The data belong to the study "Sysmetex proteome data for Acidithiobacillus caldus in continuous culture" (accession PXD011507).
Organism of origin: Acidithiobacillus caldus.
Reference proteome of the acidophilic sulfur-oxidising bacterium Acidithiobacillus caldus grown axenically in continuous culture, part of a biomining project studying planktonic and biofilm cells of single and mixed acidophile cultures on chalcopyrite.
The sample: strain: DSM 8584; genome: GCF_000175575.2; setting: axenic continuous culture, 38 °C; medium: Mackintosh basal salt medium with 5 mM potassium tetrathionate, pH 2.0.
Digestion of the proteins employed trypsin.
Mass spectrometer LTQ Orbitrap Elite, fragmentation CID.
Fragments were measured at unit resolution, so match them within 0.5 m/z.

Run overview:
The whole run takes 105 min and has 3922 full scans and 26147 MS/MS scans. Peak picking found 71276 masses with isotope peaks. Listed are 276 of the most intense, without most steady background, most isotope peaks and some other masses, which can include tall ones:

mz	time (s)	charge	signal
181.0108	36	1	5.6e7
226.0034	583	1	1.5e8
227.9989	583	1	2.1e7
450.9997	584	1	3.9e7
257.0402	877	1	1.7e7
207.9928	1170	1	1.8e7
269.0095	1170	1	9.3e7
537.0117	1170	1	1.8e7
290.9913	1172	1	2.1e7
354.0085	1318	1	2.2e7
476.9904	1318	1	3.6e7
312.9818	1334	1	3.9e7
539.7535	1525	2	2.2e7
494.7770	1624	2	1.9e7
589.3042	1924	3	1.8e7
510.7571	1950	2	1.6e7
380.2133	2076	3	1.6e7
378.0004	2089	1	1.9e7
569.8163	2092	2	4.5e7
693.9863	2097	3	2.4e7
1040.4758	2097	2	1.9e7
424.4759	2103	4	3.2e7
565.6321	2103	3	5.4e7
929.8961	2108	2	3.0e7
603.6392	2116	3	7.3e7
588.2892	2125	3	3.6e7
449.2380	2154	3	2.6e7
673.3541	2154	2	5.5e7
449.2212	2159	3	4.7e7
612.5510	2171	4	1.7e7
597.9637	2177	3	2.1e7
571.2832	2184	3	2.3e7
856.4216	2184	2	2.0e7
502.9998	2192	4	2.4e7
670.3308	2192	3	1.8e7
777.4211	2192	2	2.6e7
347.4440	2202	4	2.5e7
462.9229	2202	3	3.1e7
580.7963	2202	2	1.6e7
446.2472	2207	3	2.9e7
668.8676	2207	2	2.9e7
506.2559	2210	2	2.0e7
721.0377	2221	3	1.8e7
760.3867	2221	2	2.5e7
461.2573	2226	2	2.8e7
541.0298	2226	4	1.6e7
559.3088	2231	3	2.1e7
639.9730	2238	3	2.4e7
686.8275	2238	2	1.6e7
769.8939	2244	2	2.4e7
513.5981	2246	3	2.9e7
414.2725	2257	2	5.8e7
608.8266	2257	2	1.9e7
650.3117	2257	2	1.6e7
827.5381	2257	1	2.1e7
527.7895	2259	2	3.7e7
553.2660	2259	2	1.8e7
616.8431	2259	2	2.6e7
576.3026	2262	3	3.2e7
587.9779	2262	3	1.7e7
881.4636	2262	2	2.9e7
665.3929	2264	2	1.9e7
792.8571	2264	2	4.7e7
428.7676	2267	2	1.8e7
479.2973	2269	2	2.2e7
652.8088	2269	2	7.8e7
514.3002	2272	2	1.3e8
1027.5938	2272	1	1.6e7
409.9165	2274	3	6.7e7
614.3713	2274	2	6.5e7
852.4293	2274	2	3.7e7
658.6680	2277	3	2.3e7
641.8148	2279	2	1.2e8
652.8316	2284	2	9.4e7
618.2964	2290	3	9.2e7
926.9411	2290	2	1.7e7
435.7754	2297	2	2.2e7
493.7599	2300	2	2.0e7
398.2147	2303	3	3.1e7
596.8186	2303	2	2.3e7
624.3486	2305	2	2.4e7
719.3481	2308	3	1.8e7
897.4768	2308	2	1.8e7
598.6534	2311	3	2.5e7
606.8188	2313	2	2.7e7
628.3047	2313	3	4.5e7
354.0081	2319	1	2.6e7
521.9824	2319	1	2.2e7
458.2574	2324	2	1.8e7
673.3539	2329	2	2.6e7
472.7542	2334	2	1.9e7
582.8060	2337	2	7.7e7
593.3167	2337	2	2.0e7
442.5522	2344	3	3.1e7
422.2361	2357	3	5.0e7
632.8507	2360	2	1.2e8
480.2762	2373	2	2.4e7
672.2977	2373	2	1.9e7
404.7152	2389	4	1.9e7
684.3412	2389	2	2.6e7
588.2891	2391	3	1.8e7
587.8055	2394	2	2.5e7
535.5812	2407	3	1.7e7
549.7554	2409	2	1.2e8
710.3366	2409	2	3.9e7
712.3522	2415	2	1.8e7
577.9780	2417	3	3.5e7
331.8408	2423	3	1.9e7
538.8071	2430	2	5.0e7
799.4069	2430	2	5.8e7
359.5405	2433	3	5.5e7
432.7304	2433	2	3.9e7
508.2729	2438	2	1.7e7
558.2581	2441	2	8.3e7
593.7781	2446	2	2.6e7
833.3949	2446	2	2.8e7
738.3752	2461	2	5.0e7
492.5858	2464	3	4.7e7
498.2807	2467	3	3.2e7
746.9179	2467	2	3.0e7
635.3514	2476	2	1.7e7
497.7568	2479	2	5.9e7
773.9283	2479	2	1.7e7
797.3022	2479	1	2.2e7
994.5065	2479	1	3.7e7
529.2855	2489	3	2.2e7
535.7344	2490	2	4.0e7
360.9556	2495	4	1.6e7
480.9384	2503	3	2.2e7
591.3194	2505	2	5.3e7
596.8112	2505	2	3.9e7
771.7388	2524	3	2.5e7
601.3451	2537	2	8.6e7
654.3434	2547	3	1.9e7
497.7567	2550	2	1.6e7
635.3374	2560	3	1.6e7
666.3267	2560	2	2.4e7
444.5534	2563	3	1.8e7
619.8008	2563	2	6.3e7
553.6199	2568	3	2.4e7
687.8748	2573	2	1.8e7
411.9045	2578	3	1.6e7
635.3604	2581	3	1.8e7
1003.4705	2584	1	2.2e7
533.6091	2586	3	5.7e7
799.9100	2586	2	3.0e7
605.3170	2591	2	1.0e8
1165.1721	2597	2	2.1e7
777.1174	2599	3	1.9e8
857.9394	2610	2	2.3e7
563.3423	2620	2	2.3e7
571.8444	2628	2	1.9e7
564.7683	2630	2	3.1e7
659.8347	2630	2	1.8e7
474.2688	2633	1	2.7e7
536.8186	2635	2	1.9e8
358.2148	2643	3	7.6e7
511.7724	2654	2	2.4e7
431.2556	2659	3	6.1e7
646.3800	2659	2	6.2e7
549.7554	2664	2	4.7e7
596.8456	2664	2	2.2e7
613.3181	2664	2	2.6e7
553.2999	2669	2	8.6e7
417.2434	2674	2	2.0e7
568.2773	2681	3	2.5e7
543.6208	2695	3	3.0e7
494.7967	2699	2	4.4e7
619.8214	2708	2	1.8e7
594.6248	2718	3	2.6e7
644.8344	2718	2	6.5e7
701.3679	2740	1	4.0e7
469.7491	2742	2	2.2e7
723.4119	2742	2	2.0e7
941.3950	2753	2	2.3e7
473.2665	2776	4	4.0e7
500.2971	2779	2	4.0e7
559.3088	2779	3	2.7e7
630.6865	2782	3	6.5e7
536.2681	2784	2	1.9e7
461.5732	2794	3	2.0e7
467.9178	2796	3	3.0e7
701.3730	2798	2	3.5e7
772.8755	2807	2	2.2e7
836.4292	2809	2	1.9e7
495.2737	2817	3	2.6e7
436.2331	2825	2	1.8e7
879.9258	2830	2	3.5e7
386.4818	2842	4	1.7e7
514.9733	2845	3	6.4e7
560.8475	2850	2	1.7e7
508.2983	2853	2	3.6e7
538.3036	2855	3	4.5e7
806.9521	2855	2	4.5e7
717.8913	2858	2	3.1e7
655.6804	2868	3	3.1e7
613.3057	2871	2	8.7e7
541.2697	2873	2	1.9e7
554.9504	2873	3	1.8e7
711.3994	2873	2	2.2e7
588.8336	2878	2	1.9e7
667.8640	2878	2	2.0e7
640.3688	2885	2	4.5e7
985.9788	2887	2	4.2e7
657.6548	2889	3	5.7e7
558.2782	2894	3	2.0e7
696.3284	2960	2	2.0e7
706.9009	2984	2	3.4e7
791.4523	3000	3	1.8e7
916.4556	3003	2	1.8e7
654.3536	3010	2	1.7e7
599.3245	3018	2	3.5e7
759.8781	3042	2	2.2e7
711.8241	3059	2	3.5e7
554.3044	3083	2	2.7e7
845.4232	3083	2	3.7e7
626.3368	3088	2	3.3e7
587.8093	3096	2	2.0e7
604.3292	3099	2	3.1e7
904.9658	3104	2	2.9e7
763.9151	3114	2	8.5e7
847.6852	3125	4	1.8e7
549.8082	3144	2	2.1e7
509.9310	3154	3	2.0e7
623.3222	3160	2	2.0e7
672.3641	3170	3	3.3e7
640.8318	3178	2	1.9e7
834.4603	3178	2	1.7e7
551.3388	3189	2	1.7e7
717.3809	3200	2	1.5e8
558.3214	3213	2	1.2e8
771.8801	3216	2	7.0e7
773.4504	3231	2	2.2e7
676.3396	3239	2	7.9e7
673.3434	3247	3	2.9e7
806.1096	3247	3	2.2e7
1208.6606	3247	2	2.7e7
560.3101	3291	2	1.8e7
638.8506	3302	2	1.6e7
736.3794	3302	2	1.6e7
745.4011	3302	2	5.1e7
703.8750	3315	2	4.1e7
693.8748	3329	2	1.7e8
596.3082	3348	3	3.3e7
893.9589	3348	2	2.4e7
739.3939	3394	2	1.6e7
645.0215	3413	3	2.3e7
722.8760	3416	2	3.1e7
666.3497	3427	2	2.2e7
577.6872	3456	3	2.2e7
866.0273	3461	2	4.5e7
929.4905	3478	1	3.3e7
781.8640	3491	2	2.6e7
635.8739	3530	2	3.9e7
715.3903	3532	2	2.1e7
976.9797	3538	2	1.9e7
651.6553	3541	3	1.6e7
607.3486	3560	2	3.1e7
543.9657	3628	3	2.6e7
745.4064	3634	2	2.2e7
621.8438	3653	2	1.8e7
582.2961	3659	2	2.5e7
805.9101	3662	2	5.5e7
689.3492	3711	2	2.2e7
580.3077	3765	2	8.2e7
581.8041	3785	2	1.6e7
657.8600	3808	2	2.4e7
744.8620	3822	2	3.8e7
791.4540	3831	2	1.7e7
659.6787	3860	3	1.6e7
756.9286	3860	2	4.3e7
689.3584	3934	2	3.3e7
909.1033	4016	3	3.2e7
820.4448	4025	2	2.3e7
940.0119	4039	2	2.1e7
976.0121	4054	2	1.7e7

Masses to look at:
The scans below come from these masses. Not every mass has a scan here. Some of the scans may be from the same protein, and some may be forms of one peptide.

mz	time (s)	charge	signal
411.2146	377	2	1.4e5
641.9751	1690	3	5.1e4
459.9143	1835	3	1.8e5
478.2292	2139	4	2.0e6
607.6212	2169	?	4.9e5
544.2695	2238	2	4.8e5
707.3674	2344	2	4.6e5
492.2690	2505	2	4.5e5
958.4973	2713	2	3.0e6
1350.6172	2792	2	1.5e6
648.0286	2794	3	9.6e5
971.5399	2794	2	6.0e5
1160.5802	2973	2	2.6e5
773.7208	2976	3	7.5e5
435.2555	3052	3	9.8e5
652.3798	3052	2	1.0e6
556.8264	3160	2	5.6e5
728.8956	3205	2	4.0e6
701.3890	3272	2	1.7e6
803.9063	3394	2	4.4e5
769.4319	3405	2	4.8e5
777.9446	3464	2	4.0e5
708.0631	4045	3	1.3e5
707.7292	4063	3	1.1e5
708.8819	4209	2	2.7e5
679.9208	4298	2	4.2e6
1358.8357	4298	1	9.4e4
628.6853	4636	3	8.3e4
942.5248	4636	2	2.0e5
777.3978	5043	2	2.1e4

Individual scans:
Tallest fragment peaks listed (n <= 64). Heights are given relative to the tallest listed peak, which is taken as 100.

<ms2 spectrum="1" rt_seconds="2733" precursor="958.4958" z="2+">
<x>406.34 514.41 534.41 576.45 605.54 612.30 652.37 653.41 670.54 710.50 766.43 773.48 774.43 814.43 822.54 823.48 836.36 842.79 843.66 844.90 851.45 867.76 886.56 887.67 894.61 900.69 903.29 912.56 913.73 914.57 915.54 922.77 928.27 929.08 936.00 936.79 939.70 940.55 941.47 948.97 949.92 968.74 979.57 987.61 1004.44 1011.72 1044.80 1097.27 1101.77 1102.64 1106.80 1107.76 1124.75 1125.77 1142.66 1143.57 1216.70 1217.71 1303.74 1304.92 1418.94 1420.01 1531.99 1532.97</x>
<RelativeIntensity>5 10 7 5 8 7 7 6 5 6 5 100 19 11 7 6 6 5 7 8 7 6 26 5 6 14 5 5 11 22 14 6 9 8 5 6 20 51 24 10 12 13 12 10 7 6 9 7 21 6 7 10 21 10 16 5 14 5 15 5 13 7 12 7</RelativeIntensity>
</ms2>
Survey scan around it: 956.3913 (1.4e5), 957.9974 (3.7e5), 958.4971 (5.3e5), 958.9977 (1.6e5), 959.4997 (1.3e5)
ID: no peptide assigned

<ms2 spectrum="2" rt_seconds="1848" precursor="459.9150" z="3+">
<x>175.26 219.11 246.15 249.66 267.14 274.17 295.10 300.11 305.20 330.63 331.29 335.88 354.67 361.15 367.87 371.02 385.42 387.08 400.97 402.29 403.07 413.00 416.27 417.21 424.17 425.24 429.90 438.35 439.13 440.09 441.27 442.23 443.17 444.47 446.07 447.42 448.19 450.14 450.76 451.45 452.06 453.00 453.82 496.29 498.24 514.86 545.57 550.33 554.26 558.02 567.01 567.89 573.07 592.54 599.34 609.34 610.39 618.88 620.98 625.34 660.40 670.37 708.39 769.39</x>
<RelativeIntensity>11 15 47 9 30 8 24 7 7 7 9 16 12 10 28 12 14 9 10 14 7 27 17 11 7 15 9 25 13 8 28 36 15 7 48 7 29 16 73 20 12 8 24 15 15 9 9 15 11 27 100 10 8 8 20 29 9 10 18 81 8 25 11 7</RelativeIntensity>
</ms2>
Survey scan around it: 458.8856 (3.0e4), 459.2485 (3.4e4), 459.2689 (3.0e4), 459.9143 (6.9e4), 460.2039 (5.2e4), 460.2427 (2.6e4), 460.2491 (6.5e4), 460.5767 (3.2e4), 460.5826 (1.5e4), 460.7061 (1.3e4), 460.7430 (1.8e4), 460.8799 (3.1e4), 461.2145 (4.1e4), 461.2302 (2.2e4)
ID: HGTTVLVATHDAR
Confidence: secure, 99%
Source protein: Cell division ATP-binding protein FtsE (ftsE, A0A1E7YU64)
Annotation: 175.26 -> y1+, 246.15 -> y2+, 361.15 -> y3+, 498.24 -> y4+, 249.66 -> y4++, 599.34 -> y5+, 300.11 -> y5++, 670.37 -> y6+, 335.88 -> y6++, 769.39 -> y7+, 385.42 -> y7++, 442.23 -> y8++, 592.54 -> y11++, 620.98 -> y12++, 496.29 -> b5+, 609.34 -> b6+, 305.20 -> b6++, 708.39 -> b7+, 354.67 -> b7++, 567.01 -> b11++, 610.39 -> b6+ M+1

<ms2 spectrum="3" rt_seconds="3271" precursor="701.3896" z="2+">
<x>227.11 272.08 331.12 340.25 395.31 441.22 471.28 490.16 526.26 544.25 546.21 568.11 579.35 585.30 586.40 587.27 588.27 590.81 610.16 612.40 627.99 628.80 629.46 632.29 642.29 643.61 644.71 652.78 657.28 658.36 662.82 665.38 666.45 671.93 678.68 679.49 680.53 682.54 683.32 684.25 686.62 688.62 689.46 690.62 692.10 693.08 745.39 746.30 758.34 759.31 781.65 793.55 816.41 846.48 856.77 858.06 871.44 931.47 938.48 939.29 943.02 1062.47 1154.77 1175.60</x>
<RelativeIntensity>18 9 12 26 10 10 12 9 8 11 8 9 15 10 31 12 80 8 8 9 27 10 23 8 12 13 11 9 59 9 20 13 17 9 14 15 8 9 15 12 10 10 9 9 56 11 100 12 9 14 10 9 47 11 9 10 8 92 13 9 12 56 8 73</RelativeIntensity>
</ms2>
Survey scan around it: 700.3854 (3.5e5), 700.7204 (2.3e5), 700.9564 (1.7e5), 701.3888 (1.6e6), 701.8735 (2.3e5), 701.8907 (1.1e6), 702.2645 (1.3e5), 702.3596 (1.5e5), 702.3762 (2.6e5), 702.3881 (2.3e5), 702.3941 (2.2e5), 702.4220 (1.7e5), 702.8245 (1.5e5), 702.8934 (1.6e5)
ID: LILMDAPSAELTK
Confidence: secure, 99%
Source protein: UDP-glucose 6-dehydrogenase (BAE27_02790, A0A1E7YQ43)
Annotation: 490.16 -> y4+, 745.39 -> y7+, 816.41 -> y8+, 931.47 -> y9+, 1062.47 -> y10+, 1175.60 -> y11+, 588.27 -> y11++, 227.11 -> b2+, 340.25 -> b3+, 471.28 -> b4+, 586.40 -> b5+, 657.28 -> b6+, 544.25 -> y5-NH3+, 692.10 -> prec-H2O++, 587.27 -> b5+ M+1, 658.36 -> b6+ M+1, 746.30 -> y7+ M+1

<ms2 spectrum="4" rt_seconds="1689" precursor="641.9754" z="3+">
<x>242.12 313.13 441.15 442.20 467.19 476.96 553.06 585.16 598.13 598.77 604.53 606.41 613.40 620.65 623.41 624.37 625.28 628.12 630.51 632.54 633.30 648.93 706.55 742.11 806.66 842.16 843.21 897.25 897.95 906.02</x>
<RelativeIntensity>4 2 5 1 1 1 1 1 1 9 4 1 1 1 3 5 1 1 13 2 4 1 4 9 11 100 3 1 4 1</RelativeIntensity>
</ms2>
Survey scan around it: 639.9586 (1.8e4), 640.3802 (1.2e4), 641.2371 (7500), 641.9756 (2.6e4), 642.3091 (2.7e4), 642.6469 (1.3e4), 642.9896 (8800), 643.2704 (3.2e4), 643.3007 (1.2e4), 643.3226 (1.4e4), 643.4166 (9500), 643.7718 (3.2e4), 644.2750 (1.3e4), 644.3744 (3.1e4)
ID: LQAEADQSEASYREQAK
Confidence: secure, 99%
Source protein: DNA repair protein RecN (BAE27_07995, A0A1E7YT48)
Annotation: 441.15 -> y7++, 706.55 -> y12++, 742.11 -> y13++, 806.66 -> y14++, 842.16 -> y15++, 604.53 -> y16+++, 242.12 -> b2+, 598.77 -> y16-NH3+++ or y16-H2O+++

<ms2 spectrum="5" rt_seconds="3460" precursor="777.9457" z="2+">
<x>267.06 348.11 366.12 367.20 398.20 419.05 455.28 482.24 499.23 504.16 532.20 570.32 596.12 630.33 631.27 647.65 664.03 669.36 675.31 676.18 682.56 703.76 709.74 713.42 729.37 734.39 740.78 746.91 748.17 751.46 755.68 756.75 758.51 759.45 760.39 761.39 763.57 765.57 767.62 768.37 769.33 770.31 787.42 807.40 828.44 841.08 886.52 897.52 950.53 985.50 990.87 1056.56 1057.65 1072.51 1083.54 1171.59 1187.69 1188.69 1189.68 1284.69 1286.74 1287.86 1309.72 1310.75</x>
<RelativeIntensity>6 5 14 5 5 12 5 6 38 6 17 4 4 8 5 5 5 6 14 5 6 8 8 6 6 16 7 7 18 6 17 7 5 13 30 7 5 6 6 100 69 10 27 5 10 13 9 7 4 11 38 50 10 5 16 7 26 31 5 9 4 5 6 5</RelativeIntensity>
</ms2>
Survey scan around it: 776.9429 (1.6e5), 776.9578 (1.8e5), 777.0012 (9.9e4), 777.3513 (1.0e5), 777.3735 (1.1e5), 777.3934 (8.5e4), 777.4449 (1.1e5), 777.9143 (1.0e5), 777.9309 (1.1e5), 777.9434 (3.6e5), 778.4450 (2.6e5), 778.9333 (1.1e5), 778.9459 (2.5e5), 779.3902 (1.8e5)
ID: NRLDAVVPFAPLSR
Confidence: secure, 99%
Source protein: ATP-dependent Clp protease ATP-binding subunit ClpA (BAE27_07550, A0A1E7YXN9)
Annotation: 787.42 -> y7+, 886.52 -> y8+, 985.50 -> y9+, 1056.56 -> y10+, 1171.59 -> y11+, 1284.69 -> y12+, 499.23 -> b4+, 570.32 -> b5+, 669.36 -> b6+, 768.37 -> b7+, 1083.54 -> b10+, 455.28 -> y4-NH3+, 366.12 -> b3-H2O+, 482.24 -> b4-NH3+, 751.46 -> b7-NH3+, 1057.65 -> y10+ M+1

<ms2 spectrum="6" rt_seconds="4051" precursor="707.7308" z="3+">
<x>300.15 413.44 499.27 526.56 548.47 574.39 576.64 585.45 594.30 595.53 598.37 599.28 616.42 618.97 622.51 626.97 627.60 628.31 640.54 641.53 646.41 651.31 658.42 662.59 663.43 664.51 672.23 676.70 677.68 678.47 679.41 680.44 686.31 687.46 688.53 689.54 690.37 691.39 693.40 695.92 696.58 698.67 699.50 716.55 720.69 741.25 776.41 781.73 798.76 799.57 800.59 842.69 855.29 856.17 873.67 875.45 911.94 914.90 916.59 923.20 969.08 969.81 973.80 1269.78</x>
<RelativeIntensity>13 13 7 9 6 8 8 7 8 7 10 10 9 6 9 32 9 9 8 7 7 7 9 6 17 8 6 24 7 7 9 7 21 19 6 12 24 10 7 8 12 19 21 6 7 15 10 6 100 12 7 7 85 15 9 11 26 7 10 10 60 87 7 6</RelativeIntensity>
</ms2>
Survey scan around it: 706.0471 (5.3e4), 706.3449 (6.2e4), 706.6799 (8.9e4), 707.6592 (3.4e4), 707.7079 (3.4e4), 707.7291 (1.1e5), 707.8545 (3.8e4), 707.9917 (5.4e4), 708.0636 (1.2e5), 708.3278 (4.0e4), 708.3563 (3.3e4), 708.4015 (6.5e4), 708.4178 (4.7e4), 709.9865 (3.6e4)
ID: AIDLIDEVGAAQSLLPPSRR
Confidence: probable, 90%
Source protein: ATP-dependent Clp protease ATP-binding subunit ClpA (BAE27_07550, A0A1E7YXN9)
Annotation: 598.37 -> y11++, 626.97 -> y12++, 676.70 -> y13++, 741.25 -> y14++, 798.76 -> y15++, 855.29 -> y16++, 911.94 -> y17++, 969.08 -> y18++, 646.41 -> y18+++, 300.15 -> b3+, 499.27 -> b10++, 599.28 -> b12++, 698.67 -> b14++, 594.30 -> y5-H2O+

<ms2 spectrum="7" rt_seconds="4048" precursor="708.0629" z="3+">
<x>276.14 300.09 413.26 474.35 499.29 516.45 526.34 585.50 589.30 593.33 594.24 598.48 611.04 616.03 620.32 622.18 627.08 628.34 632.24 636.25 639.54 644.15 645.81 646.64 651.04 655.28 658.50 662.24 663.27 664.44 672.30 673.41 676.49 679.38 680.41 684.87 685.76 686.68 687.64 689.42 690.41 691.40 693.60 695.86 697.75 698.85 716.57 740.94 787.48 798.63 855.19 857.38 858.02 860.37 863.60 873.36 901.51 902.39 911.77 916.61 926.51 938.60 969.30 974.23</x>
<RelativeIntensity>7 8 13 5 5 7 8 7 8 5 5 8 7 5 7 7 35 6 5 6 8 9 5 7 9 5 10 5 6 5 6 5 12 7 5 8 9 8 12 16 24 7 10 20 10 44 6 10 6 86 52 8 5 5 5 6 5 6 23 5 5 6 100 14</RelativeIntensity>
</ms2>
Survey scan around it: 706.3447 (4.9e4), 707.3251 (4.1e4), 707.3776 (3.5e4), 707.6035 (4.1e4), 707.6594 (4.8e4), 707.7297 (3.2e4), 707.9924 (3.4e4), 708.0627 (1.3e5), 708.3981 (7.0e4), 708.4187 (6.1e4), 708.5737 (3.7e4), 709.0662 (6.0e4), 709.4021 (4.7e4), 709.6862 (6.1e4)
ID: AIDLIDEVGAAQSLLPPSRR picked at isotope +1
Confidence: probable, 90%
Source protein: ATP-dependent Clp protease ATP-binding subunit ClpA (BAE27_07550, A0A1E7YXN9)
Annotation: 598.48 -> y11++, 627.08 -> y12++, 676.49 -> y13++, 740.94 -> y14++, 798.63 -> y15++, 855.19 -> y16++, 911.77 -> y17++, 969.30 -> y18++, 300.09 -> b3+, 413.26 -> b4+, 526.34 -> b5+, 926.51 -> b9+, 698.85 -> b14++, 974.23 -> b19++

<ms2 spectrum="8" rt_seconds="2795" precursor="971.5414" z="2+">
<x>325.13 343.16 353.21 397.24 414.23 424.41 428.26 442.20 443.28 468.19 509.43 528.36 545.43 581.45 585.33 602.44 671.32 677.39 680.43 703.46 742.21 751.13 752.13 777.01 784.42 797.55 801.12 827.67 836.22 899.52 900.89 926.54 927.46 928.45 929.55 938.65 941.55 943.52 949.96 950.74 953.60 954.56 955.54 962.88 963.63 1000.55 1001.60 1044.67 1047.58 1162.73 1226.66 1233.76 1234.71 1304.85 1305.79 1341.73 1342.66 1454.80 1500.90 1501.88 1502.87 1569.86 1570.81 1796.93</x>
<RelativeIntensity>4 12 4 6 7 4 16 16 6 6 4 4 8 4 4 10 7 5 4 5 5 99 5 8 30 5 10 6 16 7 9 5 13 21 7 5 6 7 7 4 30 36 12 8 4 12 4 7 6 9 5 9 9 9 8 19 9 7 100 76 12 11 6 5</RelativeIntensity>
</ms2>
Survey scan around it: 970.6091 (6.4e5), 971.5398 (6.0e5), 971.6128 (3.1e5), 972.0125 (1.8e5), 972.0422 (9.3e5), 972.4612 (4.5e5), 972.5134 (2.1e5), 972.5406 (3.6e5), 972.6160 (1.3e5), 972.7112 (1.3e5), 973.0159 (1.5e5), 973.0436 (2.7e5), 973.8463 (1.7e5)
ID: AAEAVPVAADATVVYAAKPK
Confidence: secure, 99%
Source protein: Pyrroline-5-carboxylate reductase (proC, A0A1E7YIF4)
Annotation: 677.39 -> y6+, 1047.58 -> y10+, 1162.73 -> y11+, 1233.76 -> y12+, 1304.85 -> y13+, 1500.90 -> y15+, 751.13 -> y15++, 836.22 -> y17++, 900.89 -> y18++, 343.16 -> b4+, 442.20 -> b5+, 325.13 -> b4-H2O+, 424.41 -> b5-H2O+, 414.23 -> a5+, 962.88 -> prec-H2O++, 1234.71 -> y12+ M+1, 1305.79 -> y13+ M+1, 1501.88 -> y15+ M+1

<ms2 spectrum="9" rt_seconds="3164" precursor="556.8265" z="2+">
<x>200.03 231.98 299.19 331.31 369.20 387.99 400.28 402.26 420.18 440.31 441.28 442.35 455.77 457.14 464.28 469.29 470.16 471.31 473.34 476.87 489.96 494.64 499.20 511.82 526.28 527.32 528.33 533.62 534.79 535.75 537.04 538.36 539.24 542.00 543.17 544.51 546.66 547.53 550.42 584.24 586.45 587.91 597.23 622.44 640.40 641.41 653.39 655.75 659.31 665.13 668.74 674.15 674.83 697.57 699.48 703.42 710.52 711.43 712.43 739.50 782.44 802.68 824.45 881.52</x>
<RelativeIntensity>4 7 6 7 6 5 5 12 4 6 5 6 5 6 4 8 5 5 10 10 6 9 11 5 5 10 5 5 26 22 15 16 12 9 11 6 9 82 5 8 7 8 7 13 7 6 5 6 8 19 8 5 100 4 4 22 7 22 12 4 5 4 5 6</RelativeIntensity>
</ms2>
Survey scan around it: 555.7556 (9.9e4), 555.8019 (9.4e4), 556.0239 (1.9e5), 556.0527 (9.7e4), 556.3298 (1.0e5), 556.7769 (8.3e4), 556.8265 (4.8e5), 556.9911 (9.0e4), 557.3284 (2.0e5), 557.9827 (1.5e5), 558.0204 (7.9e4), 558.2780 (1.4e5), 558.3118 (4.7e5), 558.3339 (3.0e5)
ID: AAAEAILAAVGR
Confidence: secure, 99%
Source protein: Pyrroline-5-carboxylate reductase (proC, A0A1E7YIF4)
Annotation: 331.31 -> y3+, 402.26 -> y4+, 473.34 -> y5+, 586.45 -> y6+, 699.48 -> y7+, 527.32 -> b6+, 640.40 -> b7+, 711.43 -> b8+, 782.44 -> b9+, 622.44 -> b7-H2O+, 547.53 -> prec-H2O++, 712.43 -> b8+ M+1

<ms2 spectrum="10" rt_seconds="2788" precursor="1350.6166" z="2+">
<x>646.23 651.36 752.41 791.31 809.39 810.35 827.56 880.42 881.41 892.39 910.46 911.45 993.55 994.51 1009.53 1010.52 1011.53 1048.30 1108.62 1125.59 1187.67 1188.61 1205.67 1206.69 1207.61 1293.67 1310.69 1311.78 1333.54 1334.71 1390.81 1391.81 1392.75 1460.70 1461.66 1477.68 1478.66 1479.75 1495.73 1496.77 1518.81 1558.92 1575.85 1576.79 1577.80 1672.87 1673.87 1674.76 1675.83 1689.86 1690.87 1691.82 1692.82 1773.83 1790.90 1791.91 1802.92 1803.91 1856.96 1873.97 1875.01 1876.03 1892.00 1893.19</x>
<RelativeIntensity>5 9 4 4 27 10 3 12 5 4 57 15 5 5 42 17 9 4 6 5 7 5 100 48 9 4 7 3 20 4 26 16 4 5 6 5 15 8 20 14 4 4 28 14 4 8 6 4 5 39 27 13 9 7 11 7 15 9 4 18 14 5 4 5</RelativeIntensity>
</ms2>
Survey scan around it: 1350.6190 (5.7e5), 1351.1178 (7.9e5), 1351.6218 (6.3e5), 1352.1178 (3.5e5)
ID: no reliable match

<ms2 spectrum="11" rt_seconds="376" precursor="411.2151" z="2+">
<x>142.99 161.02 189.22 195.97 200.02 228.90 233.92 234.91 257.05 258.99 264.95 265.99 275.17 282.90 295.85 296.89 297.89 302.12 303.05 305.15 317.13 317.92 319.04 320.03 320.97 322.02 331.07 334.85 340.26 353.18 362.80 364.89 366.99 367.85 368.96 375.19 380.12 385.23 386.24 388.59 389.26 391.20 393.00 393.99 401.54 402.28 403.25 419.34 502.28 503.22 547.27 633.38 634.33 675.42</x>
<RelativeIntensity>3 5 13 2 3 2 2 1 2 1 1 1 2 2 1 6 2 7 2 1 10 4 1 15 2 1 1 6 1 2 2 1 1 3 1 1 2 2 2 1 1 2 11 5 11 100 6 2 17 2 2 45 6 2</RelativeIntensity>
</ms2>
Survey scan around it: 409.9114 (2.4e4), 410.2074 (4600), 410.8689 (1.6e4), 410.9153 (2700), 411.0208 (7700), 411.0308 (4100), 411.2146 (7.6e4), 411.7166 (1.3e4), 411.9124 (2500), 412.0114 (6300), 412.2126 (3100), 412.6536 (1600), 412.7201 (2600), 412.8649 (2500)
ID: STMVQQK
Confidence: secure, 99%
Source protein: Large ribosomal subunit protein uL23 (rplW, A0A1E7YQY7)
Annotation: 275.17 -> y2+, 502.28 -> y4+, 633.38 -> y5+, 317.13 -> y5++, 367.85 -> y6++, 189.22 -> b2+, 320.03 -> b3+, 419.34 -> b4+, 302.12 -> b3-H2O+, 161.02 -> a2+, 391.20 -> a4+, 402.28 -> prec-H2O++, 503.22 -> y4+ M+1, 634.33 -> y5+ M+1

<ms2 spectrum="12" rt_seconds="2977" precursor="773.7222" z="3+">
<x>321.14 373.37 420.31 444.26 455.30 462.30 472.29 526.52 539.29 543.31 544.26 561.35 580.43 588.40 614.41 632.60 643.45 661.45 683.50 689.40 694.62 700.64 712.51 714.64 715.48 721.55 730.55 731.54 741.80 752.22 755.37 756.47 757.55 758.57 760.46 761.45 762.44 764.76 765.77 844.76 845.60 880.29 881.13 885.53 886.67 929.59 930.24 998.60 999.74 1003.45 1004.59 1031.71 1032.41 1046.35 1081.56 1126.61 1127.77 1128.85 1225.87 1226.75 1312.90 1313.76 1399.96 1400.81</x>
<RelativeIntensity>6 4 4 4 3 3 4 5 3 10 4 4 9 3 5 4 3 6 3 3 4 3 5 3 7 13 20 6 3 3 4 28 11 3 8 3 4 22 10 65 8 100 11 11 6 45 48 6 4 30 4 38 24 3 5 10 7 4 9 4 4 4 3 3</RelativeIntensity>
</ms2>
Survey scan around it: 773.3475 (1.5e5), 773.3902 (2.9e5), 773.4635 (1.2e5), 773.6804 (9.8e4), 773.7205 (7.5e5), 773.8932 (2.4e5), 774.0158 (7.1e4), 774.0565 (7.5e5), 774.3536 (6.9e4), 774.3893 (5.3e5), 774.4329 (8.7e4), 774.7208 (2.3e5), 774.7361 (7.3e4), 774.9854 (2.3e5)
ID: ASVGFVAPAGVEEGREMESIQR
Confidence: probable, 90%
Source protein: ATP-dependent Clp protease ATP-binding subunit ClpA (BAE27_07550, A0A1E7YXN9)
Annotation: 760.46 -> y13++, 880.29 -> y16++, 929.59 -> y17++, 1003.45 -> y18++, 1031.71 -> y19++, 462.30 -> b5+, 561.35 -> b6+, 714.64 -> b15++, 444.26 -> b5-H2O+, 543.31 -> b12++ or b6-H2O+, 844.76 -> y15++ or b17++

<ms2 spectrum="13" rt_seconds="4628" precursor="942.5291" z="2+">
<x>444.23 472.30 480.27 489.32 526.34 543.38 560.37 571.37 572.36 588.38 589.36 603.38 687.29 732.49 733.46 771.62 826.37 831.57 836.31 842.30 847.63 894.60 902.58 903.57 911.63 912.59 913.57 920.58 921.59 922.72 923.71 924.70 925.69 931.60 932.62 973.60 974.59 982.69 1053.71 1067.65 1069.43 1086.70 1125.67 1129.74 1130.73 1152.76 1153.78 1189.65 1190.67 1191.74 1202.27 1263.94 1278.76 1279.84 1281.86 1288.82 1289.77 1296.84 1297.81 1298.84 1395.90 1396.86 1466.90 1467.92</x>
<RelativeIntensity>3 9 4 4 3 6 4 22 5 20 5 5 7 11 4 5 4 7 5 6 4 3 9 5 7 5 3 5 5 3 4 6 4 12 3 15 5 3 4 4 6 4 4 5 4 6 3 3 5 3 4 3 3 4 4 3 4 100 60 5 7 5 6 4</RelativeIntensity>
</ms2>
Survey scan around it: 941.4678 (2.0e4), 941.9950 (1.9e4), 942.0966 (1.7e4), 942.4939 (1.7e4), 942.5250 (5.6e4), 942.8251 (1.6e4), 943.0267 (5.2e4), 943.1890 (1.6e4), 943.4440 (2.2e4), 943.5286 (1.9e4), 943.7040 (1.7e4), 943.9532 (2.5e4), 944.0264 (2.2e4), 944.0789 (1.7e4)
ID: NVGFAVPLIAAVETVNNR
Confidence: secure, 99%
Source protein: UDP-glucose 6-dehydrogenase (BAE27_02790, A0A1E7YQ43)
Annotation: 603.38 -> y5+, 732.49 -> y6+, 831.57 -> y7+, 902.58 -> y8+, 973.60 -> y9+, 1086.70 -> y10+, 1296.84 -> y12+, 1395.90 -> y13+, 1466.90 -> y14+, 489.32 -> b5+, 588.38 -> b6+, 911.63 -> b9+, 982.69 -> b10+, 1053.71 -> b11+, 1152.76 -> b12+, 1281.86 -> b13+, 1278.76 -> y12-H2O+, 1279.84 -> y12-NH3+, 472.30 -> b5-NH3+, 571.37 -> b6-NH3+, 894.60 -> b9-NH3+, 560.37 -> a6+, 572.36 -> b6-NH3+ M+1, 589.36 -> b6+ M+1, 733.46 -> y6+ M+1, 903.57 -> y8+ M+1, 912.59 -> b9+ M+1, 974.59 -> y9+ M+1, 1153.78 -> b12+ M+1, 1297.81 -> y12+ M+1, 1396.86 -> y13+ M+1, 1467.92 -> y14+ M+1

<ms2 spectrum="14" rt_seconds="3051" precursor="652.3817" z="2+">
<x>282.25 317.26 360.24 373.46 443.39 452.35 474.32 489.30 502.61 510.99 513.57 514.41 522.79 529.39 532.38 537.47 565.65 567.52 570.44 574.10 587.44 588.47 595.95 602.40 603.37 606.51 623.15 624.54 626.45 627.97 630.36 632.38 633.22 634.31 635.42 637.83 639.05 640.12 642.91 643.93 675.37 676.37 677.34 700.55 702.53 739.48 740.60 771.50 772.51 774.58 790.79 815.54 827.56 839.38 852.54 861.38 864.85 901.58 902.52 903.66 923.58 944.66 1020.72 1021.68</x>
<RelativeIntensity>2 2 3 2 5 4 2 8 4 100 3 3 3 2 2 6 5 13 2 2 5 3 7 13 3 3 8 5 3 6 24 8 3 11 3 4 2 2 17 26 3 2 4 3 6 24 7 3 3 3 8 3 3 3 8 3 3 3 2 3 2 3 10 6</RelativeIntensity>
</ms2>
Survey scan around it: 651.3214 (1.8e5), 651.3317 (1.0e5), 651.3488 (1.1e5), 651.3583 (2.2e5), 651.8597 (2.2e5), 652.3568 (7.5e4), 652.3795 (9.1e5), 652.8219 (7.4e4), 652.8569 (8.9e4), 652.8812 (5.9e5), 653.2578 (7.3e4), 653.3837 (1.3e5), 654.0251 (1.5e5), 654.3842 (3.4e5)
ID: LGLPALHLEQGR
Confidence: secure, 99%
Source protein: Cell division ATP-binding protein FtsE (ftsE, A0A1E7YU64)
Annotation: 360.24 -> y3+, 489.30 -> y4+, 602.40 -> y5+, 739.48 -> y6+, 852.54 -> y7+, 923.58 -> y8+, 1020.72 -> y9+, 510.99 -> y9++, 567.52 -> y10++, 452.35 -> b5+, 702.53 -> b7+, 815.54 -> b8+, 944.66 -> b9+, 603.37 -> y5+ M+1, 740.60 -> y6+ M+1, 1021.68 -> y9+ M+1

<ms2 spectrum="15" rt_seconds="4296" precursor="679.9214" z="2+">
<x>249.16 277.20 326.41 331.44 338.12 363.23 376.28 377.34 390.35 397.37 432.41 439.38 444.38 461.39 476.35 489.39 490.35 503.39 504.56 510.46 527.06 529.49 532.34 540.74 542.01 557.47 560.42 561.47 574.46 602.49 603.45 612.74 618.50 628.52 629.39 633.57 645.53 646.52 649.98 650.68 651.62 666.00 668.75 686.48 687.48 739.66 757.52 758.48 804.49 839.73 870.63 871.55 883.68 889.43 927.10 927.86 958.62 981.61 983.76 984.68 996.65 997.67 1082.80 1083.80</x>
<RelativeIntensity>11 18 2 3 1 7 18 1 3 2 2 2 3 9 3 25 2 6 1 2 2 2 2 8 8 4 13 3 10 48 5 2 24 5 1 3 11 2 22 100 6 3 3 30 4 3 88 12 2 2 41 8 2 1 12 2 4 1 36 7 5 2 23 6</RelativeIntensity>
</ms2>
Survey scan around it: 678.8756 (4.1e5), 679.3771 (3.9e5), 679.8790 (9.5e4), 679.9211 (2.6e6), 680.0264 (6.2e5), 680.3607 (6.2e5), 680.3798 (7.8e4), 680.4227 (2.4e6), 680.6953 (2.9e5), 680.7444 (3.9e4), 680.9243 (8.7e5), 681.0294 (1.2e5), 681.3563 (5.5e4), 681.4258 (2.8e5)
ID: YLVLLAPIISEK
Confidence: secure, 99%
Source protein: Large ribosomal subunit protein uL23 (rplW, A0A1E7YQY7)
Annotation: 363.23 -> y3+, 476.35 -> y4+, 686.48 -> y6+, 757.52 -> y7+, 870.63 -> y8+, 983.76 -> y9+, 1082.80 -> y10+, 542.01 -> y10++, 277.20 -> b2+, 376.28 -> b3+, 489.39 -> b4+, 602.49 -> b5+, 883.68 -> b8+, 996.65 -> b9+, 1083.80 -> b10+, 739.66 -> y7-H2O+, 249.16 -> a2+, 461.39 -> a4+, 574.46 -> a5+, 645.53 -> a6+, 377.34 -> b3+ M+1, 490.35 -> b4+ M+1, 603.45 -> b5+ M+1, 687.48 -> y6+ M+1, 758.48 -> y7+ M+1, 871.55 -> y8+ M+1, 984.68 -> y9+ M+1, 997.67 -> b9+ M+1

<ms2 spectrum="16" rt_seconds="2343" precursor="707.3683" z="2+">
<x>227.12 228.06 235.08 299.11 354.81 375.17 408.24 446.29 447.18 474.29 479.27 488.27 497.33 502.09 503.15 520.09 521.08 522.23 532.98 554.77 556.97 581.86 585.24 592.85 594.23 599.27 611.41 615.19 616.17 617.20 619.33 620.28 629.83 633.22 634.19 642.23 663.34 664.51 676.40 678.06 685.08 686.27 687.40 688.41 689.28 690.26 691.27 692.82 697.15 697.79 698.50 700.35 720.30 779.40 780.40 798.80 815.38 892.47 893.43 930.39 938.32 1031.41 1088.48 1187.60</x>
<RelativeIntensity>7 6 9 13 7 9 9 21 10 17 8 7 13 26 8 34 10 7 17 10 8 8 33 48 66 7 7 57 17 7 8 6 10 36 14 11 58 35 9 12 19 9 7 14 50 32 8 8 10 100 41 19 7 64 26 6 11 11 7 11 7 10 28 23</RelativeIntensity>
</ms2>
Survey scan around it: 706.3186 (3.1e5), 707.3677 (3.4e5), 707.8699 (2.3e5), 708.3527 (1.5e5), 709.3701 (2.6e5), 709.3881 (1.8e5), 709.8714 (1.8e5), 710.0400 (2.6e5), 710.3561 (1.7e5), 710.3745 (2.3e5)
ID: IIVGTDDPEVAER
Confidence: secure, 99%
Source protein: UDP-glucose 6-dehydrogenase (BAE27_02790, A0A1E7YQ43)
Annotation: 375.17 -> y3+, 474.29 -> y4+, 700.35 -> y6+, 815.38 -> y7+, 408.24 -> y7++, 930.39 -> y8+, 1031.41 -> y9+, 1088.48 -> y10+, 1187.60 -> y11+, 594.23 -> y11++, 227.12 -> b2+, 599.27 -> b6+, 698.50 -> prec-H2O++

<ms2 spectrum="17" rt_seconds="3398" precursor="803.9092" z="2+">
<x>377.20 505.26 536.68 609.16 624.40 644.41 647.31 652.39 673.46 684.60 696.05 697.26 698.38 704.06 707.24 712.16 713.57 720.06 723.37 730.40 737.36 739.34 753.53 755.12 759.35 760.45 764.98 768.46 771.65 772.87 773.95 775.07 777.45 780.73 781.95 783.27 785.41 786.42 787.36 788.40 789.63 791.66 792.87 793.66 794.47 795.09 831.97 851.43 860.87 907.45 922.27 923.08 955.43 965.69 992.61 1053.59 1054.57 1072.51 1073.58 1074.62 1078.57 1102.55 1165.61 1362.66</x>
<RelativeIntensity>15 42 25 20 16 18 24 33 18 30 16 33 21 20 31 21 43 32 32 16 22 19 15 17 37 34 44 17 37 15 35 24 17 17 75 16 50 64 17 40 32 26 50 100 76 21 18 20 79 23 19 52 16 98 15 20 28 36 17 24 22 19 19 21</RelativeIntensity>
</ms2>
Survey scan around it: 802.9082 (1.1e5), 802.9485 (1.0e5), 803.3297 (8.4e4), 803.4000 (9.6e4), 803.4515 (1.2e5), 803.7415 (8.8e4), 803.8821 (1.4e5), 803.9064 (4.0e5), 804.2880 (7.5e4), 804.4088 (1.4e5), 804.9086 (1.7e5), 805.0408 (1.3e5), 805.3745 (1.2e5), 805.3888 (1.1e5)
ID: ALEQSINQAFQMAR
Confidence: secure, 99%
Source protein: ATP-dependent Clp protease ATP-binding subunit ClpA (BAE27_07550, A0A1E7YXN9)
Annotation: 377.20 -> y3+, 505.26 -> y4+, 652.39 -> y5+, 723.37 -> y6+, 851.43 -> y7+, 965.69 -> y8+, 1078.57 -> y9+, 1165.61 -> y10+, 647.31 -> y11++, 712.16 -> y12++, 768.46 -> y13++, 955.43 -> b9+, 1102.55 -> b10+, 624.40 -> b6-H2O+, 739.34 -> b7-NH3+, 795.09 -> prec-H2O++

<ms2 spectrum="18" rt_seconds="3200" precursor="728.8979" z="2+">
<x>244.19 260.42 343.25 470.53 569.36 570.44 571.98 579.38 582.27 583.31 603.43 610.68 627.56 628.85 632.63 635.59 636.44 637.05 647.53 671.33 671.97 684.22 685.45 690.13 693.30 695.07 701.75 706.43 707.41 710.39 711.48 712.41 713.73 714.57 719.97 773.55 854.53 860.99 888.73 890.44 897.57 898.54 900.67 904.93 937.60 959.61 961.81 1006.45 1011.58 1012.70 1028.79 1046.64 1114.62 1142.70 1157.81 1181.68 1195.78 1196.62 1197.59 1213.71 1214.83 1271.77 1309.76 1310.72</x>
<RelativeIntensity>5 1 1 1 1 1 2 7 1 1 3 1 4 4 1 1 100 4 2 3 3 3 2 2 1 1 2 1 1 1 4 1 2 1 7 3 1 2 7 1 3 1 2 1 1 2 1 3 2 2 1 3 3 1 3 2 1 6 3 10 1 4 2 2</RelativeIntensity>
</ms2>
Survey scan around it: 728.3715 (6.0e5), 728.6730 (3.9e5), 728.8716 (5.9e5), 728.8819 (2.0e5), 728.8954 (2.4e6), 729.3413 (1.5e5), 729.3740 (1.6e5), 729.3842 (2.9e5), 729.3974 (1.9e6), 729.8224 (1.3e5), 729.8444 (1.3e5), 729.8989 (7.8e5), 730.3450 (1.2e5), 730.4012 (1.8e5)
ID: NAPQSADGLFLVPK
Confidence: secure, 99%
Source protein: Aspartyl/glutamyl-tRNA(Asn/Gln) amidotransferase subunit C (gatC, A0A1E7YLS7)
Annotation: 244.19 -> y2+, 603.43 -> y5+, 773.55 -> y7+, 1046.64 -> y10+, 1271.77 -> y12+, 636.44 -> y12++, 671.97 -> y13++, 684.22 -> b7+, 1114.62 -> b11+, 1213.71 -> b12+, 1157.81 -> y11-NH3+, 627.56 -> y12-H2O++, 1196.62 -> b12-NH3+, 719.97 -> prec-H2O++, 1197.59 -> b12-NH3+ M+1, 1214.83 -> b12+ M+1

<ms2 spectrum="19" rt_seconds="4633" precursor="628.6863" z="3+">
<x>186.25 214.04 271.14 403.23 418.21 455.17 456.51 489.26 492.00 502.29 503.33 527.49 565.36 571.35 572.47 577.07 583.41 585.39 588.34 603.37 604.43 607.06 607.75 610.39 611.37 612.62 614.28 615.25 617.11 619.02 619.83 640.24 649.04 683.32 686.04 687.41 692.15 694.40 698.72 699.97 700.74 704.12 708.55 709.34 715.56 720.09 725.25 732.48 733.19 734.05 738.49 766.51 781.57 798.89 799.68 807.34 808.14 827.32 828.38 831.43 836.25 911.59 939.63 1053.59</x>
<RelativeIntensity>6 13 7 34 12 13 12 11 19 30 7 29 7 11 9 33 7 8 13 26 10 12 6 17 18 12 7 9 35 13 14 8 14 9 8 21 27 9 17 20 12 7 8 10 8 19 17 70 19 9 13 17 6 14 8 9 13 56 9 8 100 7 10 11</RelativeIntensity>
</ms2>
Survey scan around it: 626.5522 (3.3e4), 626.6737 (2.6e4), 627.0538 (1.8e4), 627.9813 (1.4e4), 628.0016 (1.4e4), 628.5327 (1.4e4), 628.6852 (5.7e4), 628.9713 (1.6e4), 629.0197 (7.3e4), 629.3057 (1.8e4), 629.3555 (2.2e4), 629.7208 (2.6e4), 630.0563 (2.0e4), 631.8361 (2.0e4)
The same neutral mass as scan 13, in a different charge state and at about the same time. Shared peaks include scan 13's b5+, b6+, b9+, b11+, y5+, y6+ and y7+.
ID: NVGFAVPLIAAVETVNNR
Confidence: secure, 99%
Source protein: UDP-glucose 6-dehydrogenase (BAE27_02790, A0A1E7YQ43)
Annotation: 403.23 -> y3+, 502.29 -> y4+, 603.37 -> y5+, 732.48 -> y6+, 831.43 -> y7+, 649.04 -> y12++, 698.72 -> y13++, 836.25 -> y16++, 214.04 -> b2+, 271.14 -> b3+, 418.21 -> b4+, 489.26 -> b5+, 588.34 -> b6+, 911.59 -> b9+, 456.51 -> b9++, 492.00 -> b10++, 1053.59 -> b11+, 527.49 -> b11++, 577.07 -> b12++, 692.15 -> b14++, 585.39 -> y5-H2O+, 571.35 -> b6-NH3+, 781.57 -> b8-NH3+, 186.25 -> a2+, 503.33 -> y4+ M+1, 604.43 -> y5+ M+1

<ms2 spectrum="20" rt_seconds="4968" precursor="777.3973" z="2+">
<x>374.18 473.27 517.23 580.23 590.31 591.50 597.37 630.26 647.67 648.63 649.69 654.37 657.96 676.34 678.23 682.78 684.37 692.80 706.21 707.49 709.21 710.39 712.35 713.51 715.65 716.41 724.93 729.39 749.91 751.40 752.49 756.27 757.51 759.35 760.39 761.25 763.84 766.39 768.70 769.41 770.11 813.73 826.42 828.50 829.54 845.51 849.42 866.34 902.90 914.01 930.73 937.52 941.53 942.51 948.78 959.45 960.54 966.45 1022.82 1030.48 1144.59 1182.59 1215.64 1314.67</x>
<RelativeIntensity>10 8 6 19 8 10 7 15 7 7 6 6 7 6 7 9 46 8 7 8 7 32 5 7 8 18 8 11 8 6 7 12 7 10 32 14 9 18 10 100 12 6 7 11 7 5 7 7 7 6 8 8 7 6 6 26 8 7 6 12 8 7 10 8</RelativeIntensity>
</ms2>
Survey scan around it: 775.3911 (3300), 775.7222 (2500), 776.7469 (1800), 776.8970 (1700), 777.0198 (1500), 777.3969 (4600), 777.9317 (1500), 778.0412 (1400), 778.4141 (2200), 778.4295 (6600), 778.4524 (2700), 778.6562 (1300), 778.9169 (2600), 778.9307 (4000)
ID: not identified

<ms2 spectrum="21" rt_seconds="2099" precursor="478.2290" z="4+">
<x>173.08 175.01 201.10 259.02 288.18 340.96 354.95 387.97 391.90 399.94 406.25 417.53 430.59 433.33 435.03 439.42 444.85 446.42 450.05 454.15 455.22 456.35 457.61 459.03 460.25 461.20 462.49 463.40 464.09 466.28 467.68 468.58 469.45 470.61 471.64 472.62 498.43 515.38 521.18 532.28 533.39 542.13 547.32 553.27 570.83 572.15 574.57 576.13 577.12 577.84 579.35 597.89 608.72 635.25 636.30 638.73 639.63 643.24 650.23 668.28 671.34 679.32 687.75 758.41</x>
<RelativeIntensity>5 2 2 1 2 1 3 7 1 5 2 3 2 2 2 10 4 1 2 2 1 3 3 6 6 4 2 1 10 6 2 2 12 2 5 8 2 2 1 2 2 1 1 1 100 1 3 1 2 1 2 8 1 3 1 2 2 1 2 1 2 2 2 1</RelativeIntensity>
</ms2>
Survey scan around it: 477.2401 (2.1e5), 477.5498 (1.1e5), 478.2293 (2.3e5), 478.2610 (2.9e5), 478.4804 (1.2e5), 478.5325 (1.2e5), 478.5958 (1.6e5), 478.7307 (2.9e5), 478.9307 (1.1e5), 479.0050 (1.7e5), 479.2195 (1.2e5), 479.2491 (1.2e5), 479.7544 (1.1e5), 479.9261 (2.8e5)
ID: no peptide assigned

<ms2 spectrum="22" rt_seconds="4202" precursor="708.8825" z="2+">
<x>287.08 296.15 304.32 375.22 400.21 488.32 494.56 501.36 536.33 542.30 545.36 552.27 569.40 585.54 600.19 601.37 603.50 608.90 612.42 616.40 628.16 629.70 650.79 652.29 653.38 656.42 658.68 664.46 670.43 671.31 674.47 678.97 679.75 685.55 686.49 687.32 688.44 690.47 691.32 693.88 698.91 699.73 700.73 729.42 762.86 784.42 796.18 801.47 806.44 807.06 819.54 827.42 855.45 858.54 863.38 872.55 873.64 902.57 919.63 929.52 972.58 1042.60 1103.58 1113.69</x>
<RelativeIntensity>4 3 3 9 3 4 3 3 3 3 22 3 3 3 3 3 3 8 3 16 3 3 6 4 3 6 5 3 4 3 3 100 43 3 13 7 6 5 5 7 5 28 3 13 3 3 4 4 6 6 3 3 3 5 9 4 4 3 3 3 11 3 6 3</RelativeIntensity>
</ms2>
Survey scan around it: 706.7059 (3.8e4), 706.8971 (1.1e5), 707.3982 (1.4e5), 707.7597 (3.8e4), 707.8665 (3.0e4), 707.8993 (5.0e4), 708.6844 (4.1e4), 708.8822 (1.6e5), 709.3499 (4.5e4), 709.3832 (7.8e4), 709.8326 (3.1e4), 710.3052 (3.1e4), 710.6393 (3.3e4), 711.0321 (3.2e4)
ID: ISLMNELAGLAER
Confidence: secure, 99%
Source protein: UDP-glucose 6-dehydrogenase (BAE27_02790, A0A1E7YQ43)
Annotation: 304.32 -> y2+, 375.22 -> y3+, 488.32 -> y4+, 545.36 -> y5+, 616.40 -> y6+, 729.42 -> y7+, 858.54 -> y8+, 972.58 -> y9+, 1103.58 -> y10+, 608.90 -> y11++, 801.47 -> b7+, 872.55 -> b8+, 929.52 -> b9+, 1042.60 -> b10+, 1113.69 -> b11+, 296.15 -> b3-H2O+, 542.30 -> b5-NH3+, 670.43 -> b6-H2O+, 784.42 -> b7-NH3+, 855.45 -> b8-NH3+, 699.73 -> prec-H2O++

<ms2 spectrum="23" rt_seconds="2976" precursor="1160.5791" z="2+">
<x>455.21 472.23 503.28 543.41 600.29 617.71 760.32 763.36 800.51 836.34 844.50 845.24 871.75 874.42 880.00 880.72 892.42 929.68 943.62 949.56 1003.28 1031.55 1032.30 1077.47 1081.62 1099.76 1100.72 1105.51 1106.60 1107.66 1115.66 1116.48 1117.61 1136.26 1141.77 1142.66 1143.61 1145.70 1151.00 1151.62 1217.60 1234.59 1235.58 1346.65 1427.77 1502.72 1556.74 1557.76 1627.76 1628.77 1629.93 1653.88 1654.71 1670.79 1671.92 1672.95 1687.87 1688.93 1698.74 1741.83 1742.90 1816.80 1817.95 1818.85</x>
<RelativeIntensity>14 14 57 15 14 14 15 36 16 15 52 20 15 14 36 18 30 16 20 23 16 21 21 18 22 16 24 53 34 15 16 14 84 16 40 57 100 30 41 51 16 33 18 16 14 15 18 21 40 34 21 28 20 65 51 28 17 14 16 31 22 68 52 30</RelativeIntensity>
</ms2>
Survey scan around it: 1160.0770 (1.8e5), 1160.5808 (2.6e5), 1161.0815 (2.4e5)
ID: ASVGFVAPAGVEEGREMESIQR picked at isotope +1
Confidence: secure, 99%
Source protein: ATP-dependent Clp protease ATP-binding subunit ClpA (BAE27_07550, A0A1E7YXN9)
Annotation: 503.28 -> y4+, 763.36 -> y6+, 892.42 -> y7+, 1105.51 -> y9+, 1234.59 -> y10+, 760.32 -> y13++, 880.00 -> y16++, 929.68 -> y17++, 1003.28 -> y18++, 800.51 -> b9+, 1427.77 -> b15+, 1556.74 -> b16+, 1816.80 -> b18+, 874.42 -> y7-H2O+, 1217.60 -> y10-NH3+, 1346.65 -> y11-NH3+, 1502.72 -> y13-NH3+, 1741.83 -> y16-NH3+, 1115.66 -> y21-H2O++, 844.50 -> y15++ or b17++, 1031.55 -> y19++ or y8-NH3+, 1670.79 -> b17-NH3+ or y15-NH3+, 1687.87 -> y15+ or b17+, 1151.00 -> prec-H2O++, 1106.60 -> y9+ M+1, 1235.58 -> y10+ M+1, 1557.76 -> b16+ M+1, 1742.90 -> y16-NH3+ M+1, 1817.95 -> b18+ M+1

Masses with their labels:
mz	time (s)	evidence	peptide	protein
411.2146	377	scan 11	STMVQQK	rplW
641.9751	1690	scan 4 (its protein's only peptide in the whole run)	LQAEADQSEASYREQAK	DNA repair protein RecN (A0A1E7YT48) (rests on one peptide)
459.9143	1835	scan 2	HGTTVLVATHDAR	ftsE
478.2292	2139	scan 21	unlabelled	-
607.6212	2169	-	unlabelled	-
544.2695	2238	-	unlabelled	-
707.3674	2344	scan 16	IIVGTDDPEVAER	UDP-glucose 6-dehydrogenase (A0A1E7YQ43)
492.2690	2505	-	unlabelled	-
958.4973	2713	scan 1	unlabelled	-
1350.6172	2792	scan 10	unlabelled	-
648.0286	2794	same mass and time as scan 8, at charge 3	AAEAVPVAADATVVYAAKPK	proC
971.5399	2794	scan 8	AAEAVPVAADATVVYAAKPK	proC
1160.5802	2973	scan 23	ASVGFVAPAGVEEGREMESIQR picked at isotope +1	ATP-dependent Clp protease ATP-binding subunit ClpA (A0A1E7YXN9)
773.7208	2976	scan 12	ASVGFVAPAGVEEGREMESIQR	ATP-dependent Clp protease ATP-binding subunit ClpA (A0A1E7YXN9)
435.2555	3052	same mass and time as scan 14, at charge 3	LGLPALHLEQGR	ftsE
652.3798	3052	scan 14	LGLPALHLEQGR	ftsE
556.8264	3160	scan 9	AAAEAILAAVGR	proC
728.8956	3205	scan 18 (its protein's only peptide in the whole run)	NAPQSADGLFLVPK	gatC (rests on one peptide)
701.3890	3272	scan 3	LILMDAPSAELTK	UDP-glucose 6-dehydrogenase (A0A1E7YQ43)
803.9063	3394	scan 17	ALEQSINQAFQMAR	ATP-dependent Clp protease ATP-binding subunit ClpA (A0A1E7YXN9)
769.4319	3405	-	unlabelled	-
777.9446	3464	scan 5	NRLDAVVPFAPLSR	ATP-dependent Clp protease ATP-binding subunit ClpA (A0A1E7YXN9)
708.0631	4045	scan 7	AIDLIDEVGAAQSLLPPSRR picked at isotope +1	ATP-dependent Clp protease ATP-binding subunit ClpA (A0A1E7YXN9)
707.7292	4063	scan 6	AIDLIDEVGAAQSLLPPSRR	ATP-dependent Clp protease ATP-binding subunit ClpA (A0A1E7YXN9)
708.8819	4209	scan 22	ISLMNELAGLAER	UDP-glucose 6-dehydrogenase (A0A1E7YQ43)
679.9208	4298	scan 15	YLVLLAPIISEK	rplW
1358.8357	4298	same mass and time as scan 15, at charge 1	YLVLLAPIISEK	rplW
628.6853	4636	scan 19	NVGFAVPLIAAVETVNNR	UDP-glucose 6-dehydrogenase (A0A1E7YQ43)
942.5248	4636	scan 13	NVGFAVPLIAAVETVNNR	UDP-glucose 6-dehydrogenase (A0A1E7YQ43)
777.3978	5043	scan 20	unlabelled	-

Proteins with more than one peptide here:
- Scans 2 and 14: 2 peptides of Cell division ATP-binding protein FtsE (ftsE, A0A1E7YU64). These scans cover residues 186-198 and 203-214 of its 222 residues.
- Scans 3, 13, 16, 19 and 22: 4 peptides of UDP-glucose 6-dehydrogenase (BAE27_02790, A0A1E7YQ43). These scans cover residues 171-183, 198-210, 221-233 and 280-297 of its 441 residues.
- Scans 5, 6, 7, 12, 17 and 23: 4 peptides of ATP-dependent Clp protease ATP-binding subunit ClpA (BAE27_07550, A0A1E7YXN9). These scans cover residues 5-18, 395-414, 612-633 and 641-654 of its 750 residues.
- Scans 8 and 9: 2 peptides of Pyrroline-5-carboxylate reductase (proC, A0A1E7YIF4). These scans cover residues 42-61 and 133-144 of its 263 residues.
- Scans 11 and 15: 2 peptides of Large ribosomal subunit protein uL23 (rplW, A0A1E7YQY7). These scans cover residues 7-25 of its 97 residues.